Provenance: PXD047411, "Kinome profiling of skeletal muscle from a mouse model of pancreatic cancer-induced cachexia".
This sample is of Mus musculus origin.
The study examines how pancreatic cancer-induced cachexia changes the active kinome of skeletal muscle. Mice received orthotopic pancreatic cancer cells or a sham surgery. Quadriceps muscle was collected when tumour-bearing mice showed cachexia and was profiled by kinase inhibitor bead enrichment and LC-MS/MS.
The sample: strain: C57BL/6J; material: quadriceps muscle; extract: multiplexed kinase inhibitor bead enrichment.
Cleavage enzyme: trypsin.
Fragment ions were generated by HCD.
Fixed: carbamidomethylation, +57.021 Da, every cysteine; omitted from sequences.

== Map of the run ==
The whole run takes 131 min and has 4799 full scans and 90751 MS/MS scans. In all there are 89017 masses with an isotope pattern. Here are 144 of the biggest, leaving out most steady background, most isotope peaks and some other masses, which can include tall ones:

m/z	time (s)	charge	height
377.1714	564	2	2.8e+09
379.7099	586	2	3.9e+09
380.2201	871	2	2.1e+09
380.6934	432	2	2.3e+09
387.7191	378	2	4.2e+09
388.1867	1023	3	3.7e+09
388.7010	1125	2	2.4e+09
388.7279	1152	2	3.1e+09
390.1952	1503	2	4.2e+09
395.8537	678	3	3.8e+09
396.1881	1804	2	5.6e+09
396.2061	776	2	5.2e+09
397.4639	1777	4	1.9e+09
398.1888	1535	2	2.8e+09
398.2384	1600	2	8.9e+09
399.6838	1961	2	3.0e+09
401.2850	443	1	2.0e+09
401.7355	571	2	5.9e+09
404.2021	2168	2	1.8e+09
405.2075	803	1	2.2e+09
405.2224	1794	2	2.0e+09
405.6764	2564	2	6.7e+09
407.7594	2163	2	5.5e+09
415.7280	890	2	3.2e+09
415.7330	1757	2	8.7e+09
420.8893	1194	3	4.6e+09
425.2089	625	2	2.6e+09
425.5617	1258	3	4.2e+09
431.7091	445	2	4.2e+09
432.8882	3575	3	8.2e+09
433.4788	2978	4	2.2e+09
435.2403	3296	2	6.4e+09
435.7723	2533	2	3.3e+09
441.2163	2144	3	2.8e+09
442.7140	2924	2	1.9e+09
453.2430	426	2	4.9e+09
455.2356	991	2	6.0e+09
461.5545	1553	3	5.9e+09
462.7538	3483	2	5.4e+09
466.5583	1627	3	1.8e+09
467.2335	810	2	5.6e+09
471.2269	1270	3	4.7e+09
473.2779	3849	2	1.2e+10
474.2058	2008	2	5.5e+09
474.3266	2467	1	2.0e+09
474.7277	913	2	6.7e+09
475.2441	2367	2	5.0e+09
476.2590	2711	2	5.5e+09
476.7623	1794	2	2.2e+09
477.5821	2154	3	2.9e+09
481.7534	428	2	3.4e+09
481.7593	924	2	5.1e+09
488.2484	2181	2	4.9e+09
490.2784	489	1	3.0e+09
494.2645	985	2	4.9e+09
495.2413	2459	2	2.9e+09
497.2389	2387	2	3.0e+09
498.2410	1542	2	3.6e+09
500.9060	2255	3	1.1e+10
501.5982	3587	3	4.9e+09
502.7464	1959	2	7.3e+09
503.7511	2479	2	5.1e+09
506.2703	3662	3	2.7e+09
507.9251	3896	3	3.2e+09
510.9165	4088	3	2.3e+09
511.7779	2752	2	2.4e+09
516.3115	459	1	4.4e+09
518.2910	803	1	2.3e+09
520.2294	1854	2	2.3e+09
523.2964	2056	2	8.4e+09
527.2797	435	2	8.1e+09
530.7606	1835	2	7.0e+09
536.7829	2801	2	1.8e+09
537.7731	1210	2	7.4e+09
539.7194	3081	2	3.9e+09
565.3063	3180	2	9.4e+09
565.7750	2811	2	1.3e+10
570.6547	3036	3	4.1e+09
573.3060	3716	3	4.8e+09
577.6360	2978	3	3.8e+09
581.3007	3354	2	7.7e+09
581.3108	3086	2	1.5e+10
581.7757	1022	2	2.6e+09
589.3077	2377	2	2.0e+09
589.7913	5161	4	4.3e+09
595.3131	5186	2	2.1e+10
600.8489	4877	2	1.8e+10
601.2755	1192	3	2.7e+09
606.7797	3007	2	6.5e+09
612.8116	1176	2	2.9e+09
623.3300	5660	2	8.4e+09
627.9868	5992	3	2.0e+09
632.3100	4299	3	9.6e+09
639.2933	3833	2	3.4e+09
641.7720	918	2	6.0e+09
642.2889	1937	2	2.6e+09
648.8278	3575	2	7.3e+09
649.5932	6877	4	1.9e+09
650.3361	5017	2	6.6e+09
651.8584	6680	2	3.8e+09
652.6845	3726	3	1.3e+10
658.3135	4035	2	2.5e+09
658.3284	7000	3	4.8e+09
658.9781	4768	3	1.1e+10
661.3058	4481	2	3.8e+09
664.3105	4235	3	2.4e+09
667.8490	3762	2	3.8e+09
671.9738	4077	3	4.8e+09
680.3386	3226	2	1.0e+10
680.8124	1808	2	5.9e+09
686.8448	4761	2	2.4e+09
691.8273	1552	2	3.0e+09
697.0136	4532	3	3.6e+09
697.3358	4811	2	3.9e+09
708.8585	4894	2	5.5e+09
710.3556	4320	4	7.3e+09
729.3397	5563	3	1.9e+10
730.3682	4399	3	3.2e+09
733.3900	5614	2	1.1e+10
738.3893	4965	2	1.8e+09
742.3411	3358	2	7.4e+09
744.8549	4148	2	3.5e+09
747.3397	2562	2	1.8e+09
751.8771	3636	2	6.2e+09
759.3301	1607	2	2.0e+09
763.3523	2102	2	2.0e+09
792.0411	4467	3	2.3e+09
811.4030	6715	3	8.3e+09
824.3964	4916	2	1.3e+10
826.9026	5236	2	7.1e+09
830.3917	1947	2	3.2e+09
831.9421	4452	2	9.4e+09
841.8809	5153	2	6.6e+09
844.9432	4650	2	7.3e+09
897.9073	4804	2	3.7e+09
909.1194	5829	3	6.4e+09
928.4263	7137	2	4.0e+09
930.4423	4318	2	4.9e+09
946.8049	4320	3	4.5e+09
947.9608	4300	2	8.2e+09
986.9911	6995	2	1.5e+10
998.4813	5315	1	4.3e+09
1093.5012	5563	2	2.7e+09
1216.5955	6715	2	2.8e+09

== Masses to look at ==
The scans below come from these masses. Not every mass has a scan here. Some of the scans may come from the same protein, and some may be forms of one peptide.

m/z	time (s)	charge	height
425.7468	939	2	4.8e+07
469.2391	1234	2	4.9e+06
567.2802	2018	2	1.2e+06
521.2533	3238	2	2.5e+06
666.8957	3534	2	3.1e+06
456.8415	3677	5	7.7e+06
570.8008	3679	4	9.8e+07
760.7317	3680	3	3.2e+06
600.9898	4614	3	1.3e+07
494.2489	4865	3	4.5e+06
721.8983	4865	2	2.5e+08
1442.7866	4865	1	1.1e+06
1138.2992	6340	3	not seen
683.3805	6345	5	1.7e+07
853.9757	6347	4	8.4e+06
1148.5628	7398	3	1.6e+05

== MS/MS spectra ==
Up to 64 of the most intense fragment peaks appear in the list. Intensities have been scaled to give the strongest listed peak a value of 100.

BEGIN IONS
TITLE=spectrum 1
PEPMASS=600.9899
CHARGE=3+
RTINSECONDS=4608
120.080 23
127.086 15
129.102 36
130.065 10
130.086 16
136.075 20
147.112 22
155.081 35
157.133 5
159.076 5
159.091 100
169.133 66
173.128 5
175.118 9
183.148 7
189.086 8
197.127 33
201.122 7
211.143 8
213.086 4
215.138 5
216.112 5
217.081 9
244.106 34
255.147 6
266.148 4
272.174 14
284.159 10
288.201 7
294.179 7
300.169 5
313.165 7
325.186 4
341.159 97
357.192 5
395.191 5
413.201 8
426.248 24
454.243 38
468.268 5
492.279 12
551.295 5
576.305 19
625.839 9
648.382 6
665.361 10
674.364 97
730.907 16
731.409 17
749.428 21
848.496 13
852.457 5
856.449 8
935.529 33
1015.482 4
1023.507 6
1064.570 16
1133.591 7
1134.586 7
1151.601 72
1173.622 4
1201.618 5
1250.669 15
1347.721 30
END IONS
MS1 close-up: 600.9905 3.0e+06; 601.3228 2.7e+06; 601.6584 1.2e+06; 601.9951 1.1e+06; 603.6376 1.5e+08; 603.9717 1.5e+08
Shortlist:
1. PGWLPVSESVTRPTFK (secure, 99%)
Protein: Titin (Ttn, A2ASS6)
Peaks accounted for: 120.080: imm. F | 127.086: a2 | 129.102: y1-H2O | 130.086: y1-NH3 | 147.112: y1 | 155.081: b2 | 159.091: imm. W | 169.133: internal-PV-CO | 173.128: internal-VT-CO | 183.148: internal-LP-CO | 189.086: internal-SE-CO | 197.127: internal-PV | 201.122: internal-VT | 211.143: internal-LP | 216.112: internal-GW-CO | 217.081: internal-SE | 244.106: internal-GW | 266.148: internal-PVS-H2O | 272.174: internal-WL-CO | 284.159: internal-PVS | 294.179: y2 | 300.169: internal-WL | 313.165: a3 | 341.159: b3 | 357.192: internal-GWL | 413.201: internal-PVSE | 426.248: a4 | 454.243: b4 | 468.268: y8^2 | 492.279: y4 | 551.295: b5 | 576.305: y10^2 | 625.839: y11^2 | 648.382: y5 | 665.361: y12-H2O^2 | 674.364: y12^2 | 730.907: y13^2 | 731.409: y13^2 M+1 | 749.428: y6 | 848.496: y7 | 852.457: y15^2 | 935.529: y8 | 1064.570: y9 | 1133.591: y10-H2O | 1134.586: y10-H2O M+1 | 1151.601: y10 | 1250.669: y11 | 1347.721: y12

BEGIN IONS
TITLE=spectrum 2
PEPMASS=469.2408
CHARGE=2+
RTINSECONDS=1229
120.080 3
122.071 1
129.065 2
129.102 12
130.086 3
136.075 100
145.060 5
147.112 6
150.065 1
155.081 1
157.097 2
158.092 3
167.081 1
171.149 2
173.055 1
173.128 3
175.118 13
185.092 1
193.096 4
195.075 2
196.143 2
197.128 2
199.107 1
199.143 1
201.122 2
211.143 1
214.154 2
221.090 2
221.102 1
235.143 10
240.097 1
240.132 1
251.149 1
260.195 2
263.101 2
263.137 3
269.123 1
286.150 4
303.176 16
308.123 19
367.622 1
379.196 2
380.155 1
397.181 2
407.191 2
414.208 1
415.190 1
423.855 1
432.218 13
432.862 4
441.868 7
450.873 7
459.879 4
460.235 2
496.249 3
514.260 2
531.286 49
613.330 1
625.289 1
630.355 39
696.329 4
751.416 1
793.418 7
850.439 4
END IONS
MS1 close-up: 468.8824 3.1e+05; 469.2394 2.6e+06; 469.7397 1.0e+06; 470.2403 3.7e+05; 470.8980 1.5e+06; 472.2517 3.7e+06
Shortlist:
1. SGYVVEQR (secure, 99%)
Protein: Titin (Ttn, A2ASS6)
Peaks accounted for: 136.075: imm. Y | 145.060: b2 | 158.092: y1-NH3 | 171.149: internal-VV-CO | 175.118: y1 | 193.096: internal-GY-CO | 199.143: internal-VV | 221.090: internal-GY | 235.143: internal-YV-CO | 263.137: internal-YV | 286.150: y2-NH3 | 303.176: y2 | 308.123: b3 | 379.196: a4 | 407.191: b4 | 414.208: y3-H2O | 415.190: y3-NH3 | 432.218: y3 | 460.235: precursor-H2O^2 | 514.260: y4-NH3 | 531.286: y4 | 613.330: y5-NH3 | 630.355: y5 | 793.418: y6 | 850.439: y7

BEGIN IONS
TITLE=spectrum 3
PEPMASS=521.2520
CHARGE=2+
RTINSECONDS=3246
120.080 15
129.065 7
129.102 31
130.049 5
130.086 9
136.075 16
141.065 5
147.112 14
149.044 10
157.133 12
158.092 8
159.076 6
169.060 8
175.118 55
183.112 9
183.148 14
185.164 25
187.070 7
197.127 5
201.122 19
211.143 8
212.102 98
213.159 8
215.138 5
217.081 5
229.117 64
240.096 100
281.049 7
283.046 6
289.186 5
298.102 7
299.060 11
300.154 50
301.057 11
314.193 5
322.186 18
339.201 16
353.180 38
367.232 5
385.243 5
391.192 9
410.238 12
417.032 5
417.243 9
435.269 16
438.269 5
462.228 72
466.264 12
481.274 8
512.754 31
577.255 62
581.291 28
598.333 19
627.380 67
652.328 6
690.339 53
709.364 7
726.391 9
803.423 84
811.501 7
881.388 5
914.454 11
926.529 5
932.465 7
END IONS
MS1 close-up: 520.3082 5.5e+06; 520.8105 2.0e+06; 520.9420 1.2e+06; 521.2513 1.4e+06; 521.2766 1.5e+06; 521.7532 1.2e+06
Shortlist:
1. EGEQYLFR (probable, 90%)
Protein: Titin (Ttn, A2ASS6)
Peaks accounted for: 120.080: imm. F | 136.075: imm. Y | 158.092: y1-NH3 | 159.076: a2 | 169.060: b2-H2O | 175.118: y1 | 187.070: b2 | 298.102: b3-H2O | 322.186: y2 | 435.269: y3 | 598.333: y4 | 709.364: y5-NH3 | 726.391: y5

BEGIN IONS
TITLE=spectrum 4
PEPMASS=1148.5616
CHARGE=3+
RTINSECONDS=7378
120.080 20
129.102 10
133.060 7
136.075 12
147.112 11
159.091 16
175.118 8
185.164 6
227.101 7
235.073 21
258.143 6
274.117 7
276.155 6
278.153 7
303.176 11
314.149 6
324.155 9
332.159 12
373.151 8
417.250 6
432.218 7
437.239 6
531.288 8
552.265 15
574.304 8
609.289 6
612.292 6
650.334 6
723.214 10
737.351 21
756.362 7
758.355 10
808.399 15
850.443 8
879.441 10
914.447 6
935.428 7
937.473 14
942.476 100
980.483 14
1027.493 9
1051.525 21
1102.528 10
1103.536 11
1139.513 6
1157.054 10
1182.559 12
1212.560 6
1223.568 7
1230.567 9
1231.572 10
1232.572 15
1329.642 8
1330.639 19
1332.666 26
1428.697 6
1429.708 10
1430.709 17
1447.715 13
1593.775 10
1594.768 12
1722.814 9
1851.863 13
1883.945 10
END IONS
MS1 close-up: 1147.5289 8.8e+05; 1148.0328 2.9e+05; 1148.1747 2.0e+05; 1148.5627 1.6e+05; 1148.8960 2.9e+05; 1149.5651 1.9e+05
Relative to scan 2, the neutral mass is about 2506.20 Da heavier. Recurring here: that scan's y1, y2, y3, y4 and y7.
Shortlist:
1. IDEIDATSVTISWEPPELDGGAPLSGYVVEQR (probable, 90%)
Protein: Titin (Ttn, A2ASS6)
Peaks accounted for: 136.075: imm. Y | 159.091: imm. W | 175.118: y1 | 258.143: internal-LSG | 303.176: y2 | 324.155: internal-EPP | 432.218: y3 | 437.239: internal-PPEL | 531.288: y4 | 552.265: internal-PPELD | 574.304: y10^2 | 609.289: internal-PPELDG | 758.355: b7 | 850.443: y7 | 937.473: y8 | 942.476: y18^2 | 1027.493: b10-H2O | 1429.708: y27^2 | 1447.715: y14 | 1883.945: y18

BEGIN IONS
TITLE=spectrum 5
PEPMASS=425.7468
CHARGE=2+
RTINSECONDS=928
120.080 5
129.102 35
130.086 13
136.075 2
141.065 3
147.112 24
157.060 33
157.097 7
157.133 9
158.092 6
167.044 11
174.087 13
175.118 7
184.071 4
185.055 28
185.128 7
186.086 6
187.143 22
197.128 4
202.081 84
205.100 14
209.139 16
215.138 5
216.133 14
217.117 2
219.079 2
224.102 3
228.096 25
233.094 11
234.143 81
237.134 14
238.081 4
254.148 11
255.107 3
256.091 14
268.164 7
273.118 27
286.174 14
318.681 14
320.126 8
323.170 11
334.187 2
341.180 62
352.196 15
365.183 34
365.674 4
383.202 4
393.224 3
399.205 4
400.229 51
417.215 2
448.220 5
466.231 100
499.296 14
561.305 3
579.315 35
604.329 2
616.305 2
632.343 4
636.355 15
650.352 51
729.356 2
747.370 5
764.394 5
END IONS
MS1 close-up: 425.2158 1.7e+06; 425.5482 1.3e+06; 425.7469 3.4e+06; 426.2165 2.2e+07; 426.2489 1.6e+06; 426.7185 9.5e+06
Shortlist:
1. TIHVPAGR (probable, 95%)
Protein: Titin (Ttn, A2ASS6)
Peaks accounted for: 158.092: y1-NH3 | 175.118: y1 | 187.143: a2 | 197.128: b2-H2O | 215.138: b2 | 318.681: y6^2 | 334.187: b3-H2O | 352.196: b3 | 383.202: y4-NH3 | 400.229: y4 | 499.296: y5 | 636.355: y6

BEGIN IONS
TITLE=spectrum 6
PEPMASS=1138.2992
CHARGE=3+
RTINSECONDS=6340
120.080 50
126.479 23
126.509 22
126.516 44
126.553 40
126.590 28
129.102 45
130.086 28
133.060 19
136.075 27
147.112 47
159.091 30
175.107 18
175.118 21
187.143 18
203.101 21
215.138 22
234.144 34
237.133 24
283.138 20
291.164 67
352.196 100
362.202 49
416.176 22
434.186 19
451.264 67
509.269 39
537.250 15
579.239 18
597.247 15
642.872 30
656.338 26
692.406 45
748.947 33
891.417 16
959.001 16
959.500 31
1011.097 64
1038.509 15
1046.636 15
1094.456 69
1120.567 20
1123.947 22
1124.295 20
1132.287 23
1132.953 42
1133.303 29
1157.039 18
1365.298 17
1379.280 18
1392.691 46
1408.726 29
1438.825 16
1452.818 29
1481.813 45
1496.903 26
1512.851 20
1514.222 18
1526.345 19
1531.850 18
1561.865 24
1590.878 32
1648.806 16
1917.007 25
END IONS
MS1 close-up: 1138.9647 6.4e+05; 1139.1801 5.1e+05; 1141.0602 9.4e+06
Shortlist:
1. TIHVPAGRPIELVIPITGRPPPTASWFFAGSK (probable, 90%)
Protein: Titin (Ttn, A2ASS6)
Peaks accounted for: 120.080: imm. F | 129.102: y1-H2O | 130.086: y1-NH3 | 147.112: y1 | 159.091: imm. W | 187.143: a2 | 215.138: b2 | 234.144: y2 | 237.133: internal-HV | 291.164: y3 | 352.196: b3 | 362.202: y4 | 451.264: b4 | 509.269: y5 | 642.872: b12^2 | 656.338: y6 | 692.406: b13^2 | 748.947: b14^2 | 959.001: y18^2 | 959.500: y18^2 M+1 | 1011.097: b19^2 | 1132.287: precursor-H2O^3 | 1379.280: b26^2 | 1392.691: y13 | 1452.818: b27^2 | 1481.813: y28^2 | 1526.345: b28^2 | 1561.865: b29^2 | 1590.878: y30-H2O^2 | 1917.007: y18

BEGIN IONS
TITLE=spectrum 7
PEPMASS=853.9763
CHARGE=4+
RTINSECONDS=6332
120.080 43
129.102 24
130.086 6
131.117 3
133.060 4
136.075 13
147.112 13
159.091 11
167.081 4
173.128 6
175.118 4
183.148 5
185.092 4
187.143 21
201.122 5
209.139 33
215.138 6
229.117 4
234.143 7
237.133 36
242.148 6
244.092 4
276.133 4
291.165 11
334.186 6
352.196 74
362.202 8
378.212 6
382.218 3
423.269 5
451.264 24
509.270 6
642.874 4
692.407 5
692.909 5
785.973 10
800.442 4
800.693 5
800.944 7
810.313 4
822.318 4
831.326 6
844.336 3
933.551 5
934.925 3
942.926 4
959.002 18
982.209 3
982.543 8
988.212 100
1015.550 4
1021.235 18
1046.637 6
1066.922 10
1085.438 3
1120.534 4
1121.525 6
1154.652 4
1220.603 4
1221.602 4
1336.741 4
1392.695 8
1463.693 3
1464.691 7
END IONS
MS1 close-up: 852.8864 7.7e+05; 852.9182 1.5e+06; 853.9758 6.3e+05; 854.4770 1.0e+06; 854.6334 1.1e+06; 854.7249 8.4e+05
Same neutral mass as scan 6, in a different charge state and at about the same time. The peaks in common include scan 6's b13^2, y1, y2, y3, y4, y5, y13 and y18^2.
Shortlist:
1. TIHVPAGRPIELVIPITGRPPPTASWFFAGSK (probable, 90%)
Protein: Titin (Ttn, A2ASS6)
Peaks accounted for: 120.080: imm. F | 129.102: y1-H2O | 130.086: y1-NH3 | 147.112: y1 | 159.091: imm. W | 187.143: a2 | 209.139: internal-HV-CO | 215.138: b2 | 234.143: y2 | 237.133: internal-HV | 276.133: internal-FAG | 291.165: y3 | 334.186: b3-H2O | 352.196: b3 | 362.202: y4 | 382.218: internal-PAGR | 423.269: a4 | 451.264: b4 | 509.270: y5 | 642.874: b12^2 | 692.407: b13^2 | 692.909: b13^2 M+1 | 800.442: y30^4 | 800.693: y30^4 M+1 | 800.944: y30^4 M+2 | 959.002: y18^2 | 988.212: y28^3 | 1015.550: y19^2 | 1021.235: y29^3 | 1066.922: y30^3 | 1392.695: y13

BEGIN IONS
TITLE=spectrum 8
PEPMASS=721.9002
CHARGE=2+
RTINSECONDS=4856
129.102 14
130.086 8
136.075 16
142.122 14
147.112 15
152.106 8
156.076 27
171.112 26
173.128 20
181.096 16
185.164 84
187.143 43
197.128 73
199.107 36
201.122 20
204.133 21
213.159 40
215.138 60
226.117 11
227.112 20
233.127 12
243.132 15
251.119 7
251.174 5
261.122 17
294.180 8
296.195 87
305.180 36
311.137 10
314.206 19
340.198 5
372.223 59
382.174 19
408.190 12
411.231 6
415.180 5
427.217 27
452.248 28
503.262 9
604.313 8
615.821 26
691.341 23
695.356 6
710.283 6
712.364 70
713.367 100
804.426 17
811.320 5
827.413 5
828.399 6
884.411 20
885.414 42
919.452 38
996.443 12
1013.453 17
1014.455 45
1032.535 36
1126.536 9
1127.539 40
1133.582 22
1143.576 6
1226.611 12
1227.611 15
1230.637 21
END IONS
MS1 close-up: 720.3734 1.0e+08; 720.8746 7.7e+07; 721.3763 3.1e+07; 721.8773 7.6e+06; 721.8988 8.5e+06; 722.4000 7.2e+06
Shortlist:
1. VLPTIDLSTMPQK (secure, 99%)
Protein: Titin (Ttn, A2ASS6)
Peaks accounted for: 129.102: y1-H2O | 130.086: y1-NH3 | 147.112: y1 | 185.164: a2 | 213.159: b2 | 372.223: y3 | 427.217: internal-PTID | 503.262: y4 | 604.313: y5 | 615.821: y11^2 | 691.341: y6 | 804.426: y7 | 919.452: y8 | 1032.535: y9 | 1133.582: y10 | 1230.637: y11
Probable co-eluting peptide: LTVLEGDPYFTGK, 2+, precursor 720.38. Ions: 204.133: y2 | 215.138: b2 | 305.180: y3 | 314.206: b3 | 452.248: y4 | 712.364: y6 | 884.411: y8 | 1013.453: y9 | 1126.536: y10

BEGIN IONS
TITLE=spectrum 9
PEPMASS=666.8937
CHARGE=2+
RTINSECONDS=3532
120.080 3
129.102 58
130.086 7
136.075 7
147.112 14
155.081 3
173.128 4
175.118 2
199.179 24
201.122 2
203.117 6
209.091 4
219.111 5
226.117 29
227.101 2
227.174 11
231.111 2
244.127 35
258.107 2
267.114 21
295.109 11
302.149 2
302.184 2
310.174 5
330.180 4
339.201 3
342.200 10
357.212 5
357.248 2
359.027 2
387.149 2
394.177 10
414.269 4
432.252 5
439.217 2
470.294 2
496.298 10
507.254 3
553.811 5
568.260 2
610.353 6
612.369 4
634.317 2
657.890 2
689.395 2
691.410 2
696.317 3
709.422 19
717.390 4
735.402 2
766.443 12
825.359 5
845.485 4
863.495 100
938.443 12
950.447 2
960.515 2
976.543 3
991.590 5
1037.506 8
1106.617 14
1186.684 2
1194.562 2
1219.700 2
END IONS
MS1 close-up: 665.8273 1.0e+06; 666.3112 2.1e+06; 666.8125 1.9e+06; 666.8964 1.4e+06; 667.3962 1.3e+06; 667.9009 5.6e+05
Shortlist:
1. ILDKPGPPTGPIK (secure, 99%)
Protein: Titin (Ttn, A2ASS6)
Peaks accounted for: 129.102: y1-H2O | 130.086: y1-NH3 | 147.112: y1 | 155.081: internal-PG | 199.179: a2 | 227.174: b2 | 244.127: internal-DK | 342.200: b3 | 357.212: internal-LDK | 357.248: y3 | 414.269: y4 | 432.252: y9^2 | 470.294: b4 | 496.298: y10^2 | 507.254: internal-PGPPTG | 553.811: y11^2 | 610.353: y12^2 | 612.369: y6 | 657.890: precursor-H2O^2 | 691.410: y7-H2O | 709.422: y7 | 766.443: y8 | 845.485: y9-H2O | 863.495: y9 | 976.543: b10 | 991.590: y10 | 1106.617: y11 | 1186.684: b12 | 1219.700: y12

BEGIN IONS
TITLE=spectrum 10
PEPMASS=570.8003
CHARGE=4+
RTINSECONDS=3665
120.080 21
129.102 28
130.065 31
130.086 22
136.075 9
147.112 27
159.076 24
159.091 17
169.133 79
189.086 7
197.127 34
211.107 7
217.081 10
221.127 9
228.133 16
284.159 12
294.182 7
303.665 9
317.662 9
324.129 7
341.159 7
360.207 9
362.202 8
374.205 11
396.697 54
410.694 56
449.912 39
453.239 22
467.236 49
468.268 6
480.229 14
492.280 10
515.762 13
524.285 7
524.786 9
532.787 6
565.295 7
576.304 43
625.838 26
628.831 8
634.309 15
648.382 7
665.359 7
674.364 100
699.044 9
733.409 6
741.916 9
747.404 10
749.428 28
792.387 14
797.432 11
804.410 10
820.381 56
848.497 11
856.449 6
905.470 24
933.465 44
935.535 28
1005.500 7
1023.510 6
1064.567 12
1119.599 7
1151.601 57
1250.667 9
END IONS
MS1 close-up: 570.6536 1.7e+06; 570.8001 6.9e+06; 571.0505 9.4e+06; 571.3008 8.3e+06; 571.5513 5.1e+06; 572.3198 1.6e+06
Against scan 1, the neutral mass is about 479.22 Da heavier. Recurring here: scan 1's y8, y8^2, y9, y10, y10^2, y11, y11^2 and y12^2. Shifted by that mass: that scan's b2 to 634.309 (b6 here), b3 to 820.381 (b7 here), b4 to 933.465 (b8 here).
Shortlist:
1. DAHRPGWLPVSESVTRPTFK (secure, 99%)
Protein: Titin (Ttn, A2ASS6)
Peaks accounted for: 120.080: imm. F | 129.102: y1-H2O | 130.086: y1-NH3 | 147.112: y1 | 159.076: a2 | 159.091: imm. W | 169.133: internal-PV-CO | 189.086: internal-SE-CO | 197.127: internal-PV | 217.081: internal-SE | 284.159: internal-PVS | 294.182: y2 | 324.129: b3 | 341.159: internal-PGW | 410.694: b7^2 | 449.912: y12^3 | 467.236: b8^2 | 468.268: y8^2 | 480.229: b4 | 492.280: y4 | 515.762: b9^2 | 524.285: y18^4 | 532.787: y9^2 | 565.295: b10^2 | 576.304: y10^2 | 625.838: y11^2 | 634.309: b6 | 648.382: y5 | 665.359: y12-H2O^2 | 674.364: y12^2 | 749.428: y6 | 792.387: a7 | 820.381: b7 | 848.497: y7 | 905.470: a8 | 933.465: b8 | 935.535: y8 | 1064.567: y9 | 1151.601: y10 | 1250.667: y11

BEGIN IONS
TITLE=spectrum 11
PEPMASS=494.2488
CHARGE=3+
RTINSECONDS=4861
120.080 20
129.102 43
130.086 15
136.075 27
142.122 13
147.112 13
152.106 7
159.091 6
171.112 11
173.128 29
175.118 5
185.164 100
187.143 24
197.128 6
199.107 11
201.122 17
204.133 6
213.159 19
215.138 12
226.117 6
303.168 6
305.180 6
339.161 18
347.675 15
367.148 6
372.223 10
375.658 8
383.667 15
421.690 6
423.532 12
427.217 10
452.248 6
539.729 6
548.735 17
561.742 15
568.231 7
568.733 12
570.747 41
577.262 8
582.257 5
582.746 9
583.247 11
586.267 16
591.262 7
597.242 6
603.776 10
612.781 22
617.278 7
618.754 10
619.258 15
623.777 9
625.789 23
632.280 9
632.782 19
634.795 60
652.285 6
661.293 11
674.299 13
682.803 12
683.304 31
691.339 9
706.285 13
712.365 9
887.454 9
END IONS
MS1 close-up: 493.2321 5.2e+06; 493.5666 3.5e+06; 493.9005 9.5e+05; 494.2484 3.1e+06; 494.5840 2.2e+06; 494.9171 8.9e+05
Shortlist:
1. VLPTIDLSTMPQK, carrying a calcium ion in place of two protons (+37.947 Da) at an undetermined site (uncertain, 40%)
Protein: Titin (Ttn, A2ASS6), if the peptide is right
Peaks accounted for: 129.102: y1-H2O | 130.086: y1-NH3 | 147.112: y1 | 185.164: a2 | 213.159: b2 | 372.223: y3 | 423.532: y11^3 | 577.262: y10-H2O^2 | 586.267: y10^2 | 625.789: y11-H2O^2 | 634.795: y11^2 | 691.339: y6

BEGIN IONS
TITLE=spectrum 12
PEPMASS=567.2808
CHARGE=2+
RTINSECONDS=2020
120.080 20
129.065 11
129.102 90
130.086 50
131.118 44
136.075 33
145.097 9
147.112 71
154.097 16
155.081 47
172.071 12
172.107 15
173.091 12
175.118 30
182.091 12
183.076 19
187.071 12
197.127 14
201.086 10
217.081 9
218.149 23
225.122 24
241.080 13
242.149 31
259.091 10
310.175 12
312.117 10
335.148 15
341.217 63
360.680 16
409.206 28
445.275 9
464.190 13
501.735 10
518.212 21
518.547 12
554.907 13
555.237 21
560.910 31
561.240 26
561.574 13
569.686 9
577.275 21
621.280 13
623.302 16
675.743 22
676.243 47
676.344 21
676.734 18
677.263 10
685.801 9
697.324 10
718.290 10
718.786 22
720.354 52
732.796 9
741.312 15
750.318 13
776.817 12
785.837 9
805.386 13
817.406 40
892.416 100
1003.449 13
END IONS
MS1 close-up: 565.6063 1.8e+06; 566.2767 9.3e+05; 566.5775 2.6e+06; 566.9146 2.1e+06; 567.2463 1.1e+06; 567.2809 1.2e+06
Shortlist:
1. LQSEVIECR (secure, 99%)
Protein: Titin (Ttn, A2ASS6)
Peaks accounted for: 175.118: y1 | 225.122: b2-NH3 | 242.149: b2 | 335.148: y2 | 464.190: y3 | 501.735: y8-H2O^2 | 577.275: y4 | 676.344: y5 | 805.386: y6 | 892.416: y7 | 1003.449: y8-NH3

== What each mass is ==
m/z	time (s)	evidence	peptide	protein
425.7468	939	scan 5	TIHVPAGR	Ttn
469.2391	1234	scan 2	SGYVVEQR	Ttn
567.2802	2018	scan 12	LQSEVIECR	Ttn
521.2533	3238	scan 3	EGEQYLFR	Ttn
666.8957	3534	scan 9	ILDKPGPPTGPIK	Ttn
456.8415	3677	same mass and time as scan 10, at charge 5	DAHRPGWLPVSESVTRPTFK	Ttn
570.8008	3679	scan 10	DAHRPGWLPVSESVTRPTFK	Ttn
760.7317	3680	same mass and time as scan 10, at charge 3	DAHRPGWLPVSESVTRPTFK	Ttn
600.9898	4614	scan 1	PGWLPVSESVTRPTFK	Ttn
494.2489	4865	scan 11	VLPTIDLSTMPQK with a calcium ion in place of two protons (+37.947 Da) (unlocalised) (only a guess)	Ttn, if the peptide is right
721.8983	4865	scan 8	VLPTIDLSTMPQK	Ttn
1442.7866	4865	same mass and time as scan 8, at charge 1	VLPTIDLSTMPQK	Ttn
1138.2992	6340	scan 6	TIHVPAGRPIELVIPITGRPPPTASWFFAGSK	Ttn
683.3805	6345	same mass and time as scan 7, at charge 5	TIHVPAGRPIELVIPITGRPPPTASWFFAGSK	Ttn
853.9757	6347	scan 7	TIHVPAGRPIELVIPITGRPPPTASWFFAGSK	Ttn
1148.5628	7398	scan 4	IDEIDATSVTISWEPPELDGGAPLSGYVVEQR	Ttn

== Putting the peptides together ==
- Scans 1, 2, 3, 4, 5, 6, 7, 8, 9, 10 and 12: 10 peptides of Titin (Ttn, A2ASS6). These scans cover residues 31490-31497, 31523-31567, 31617-31681 and 31707-31715 of its 35213 residues. Scan 11 may belong here too.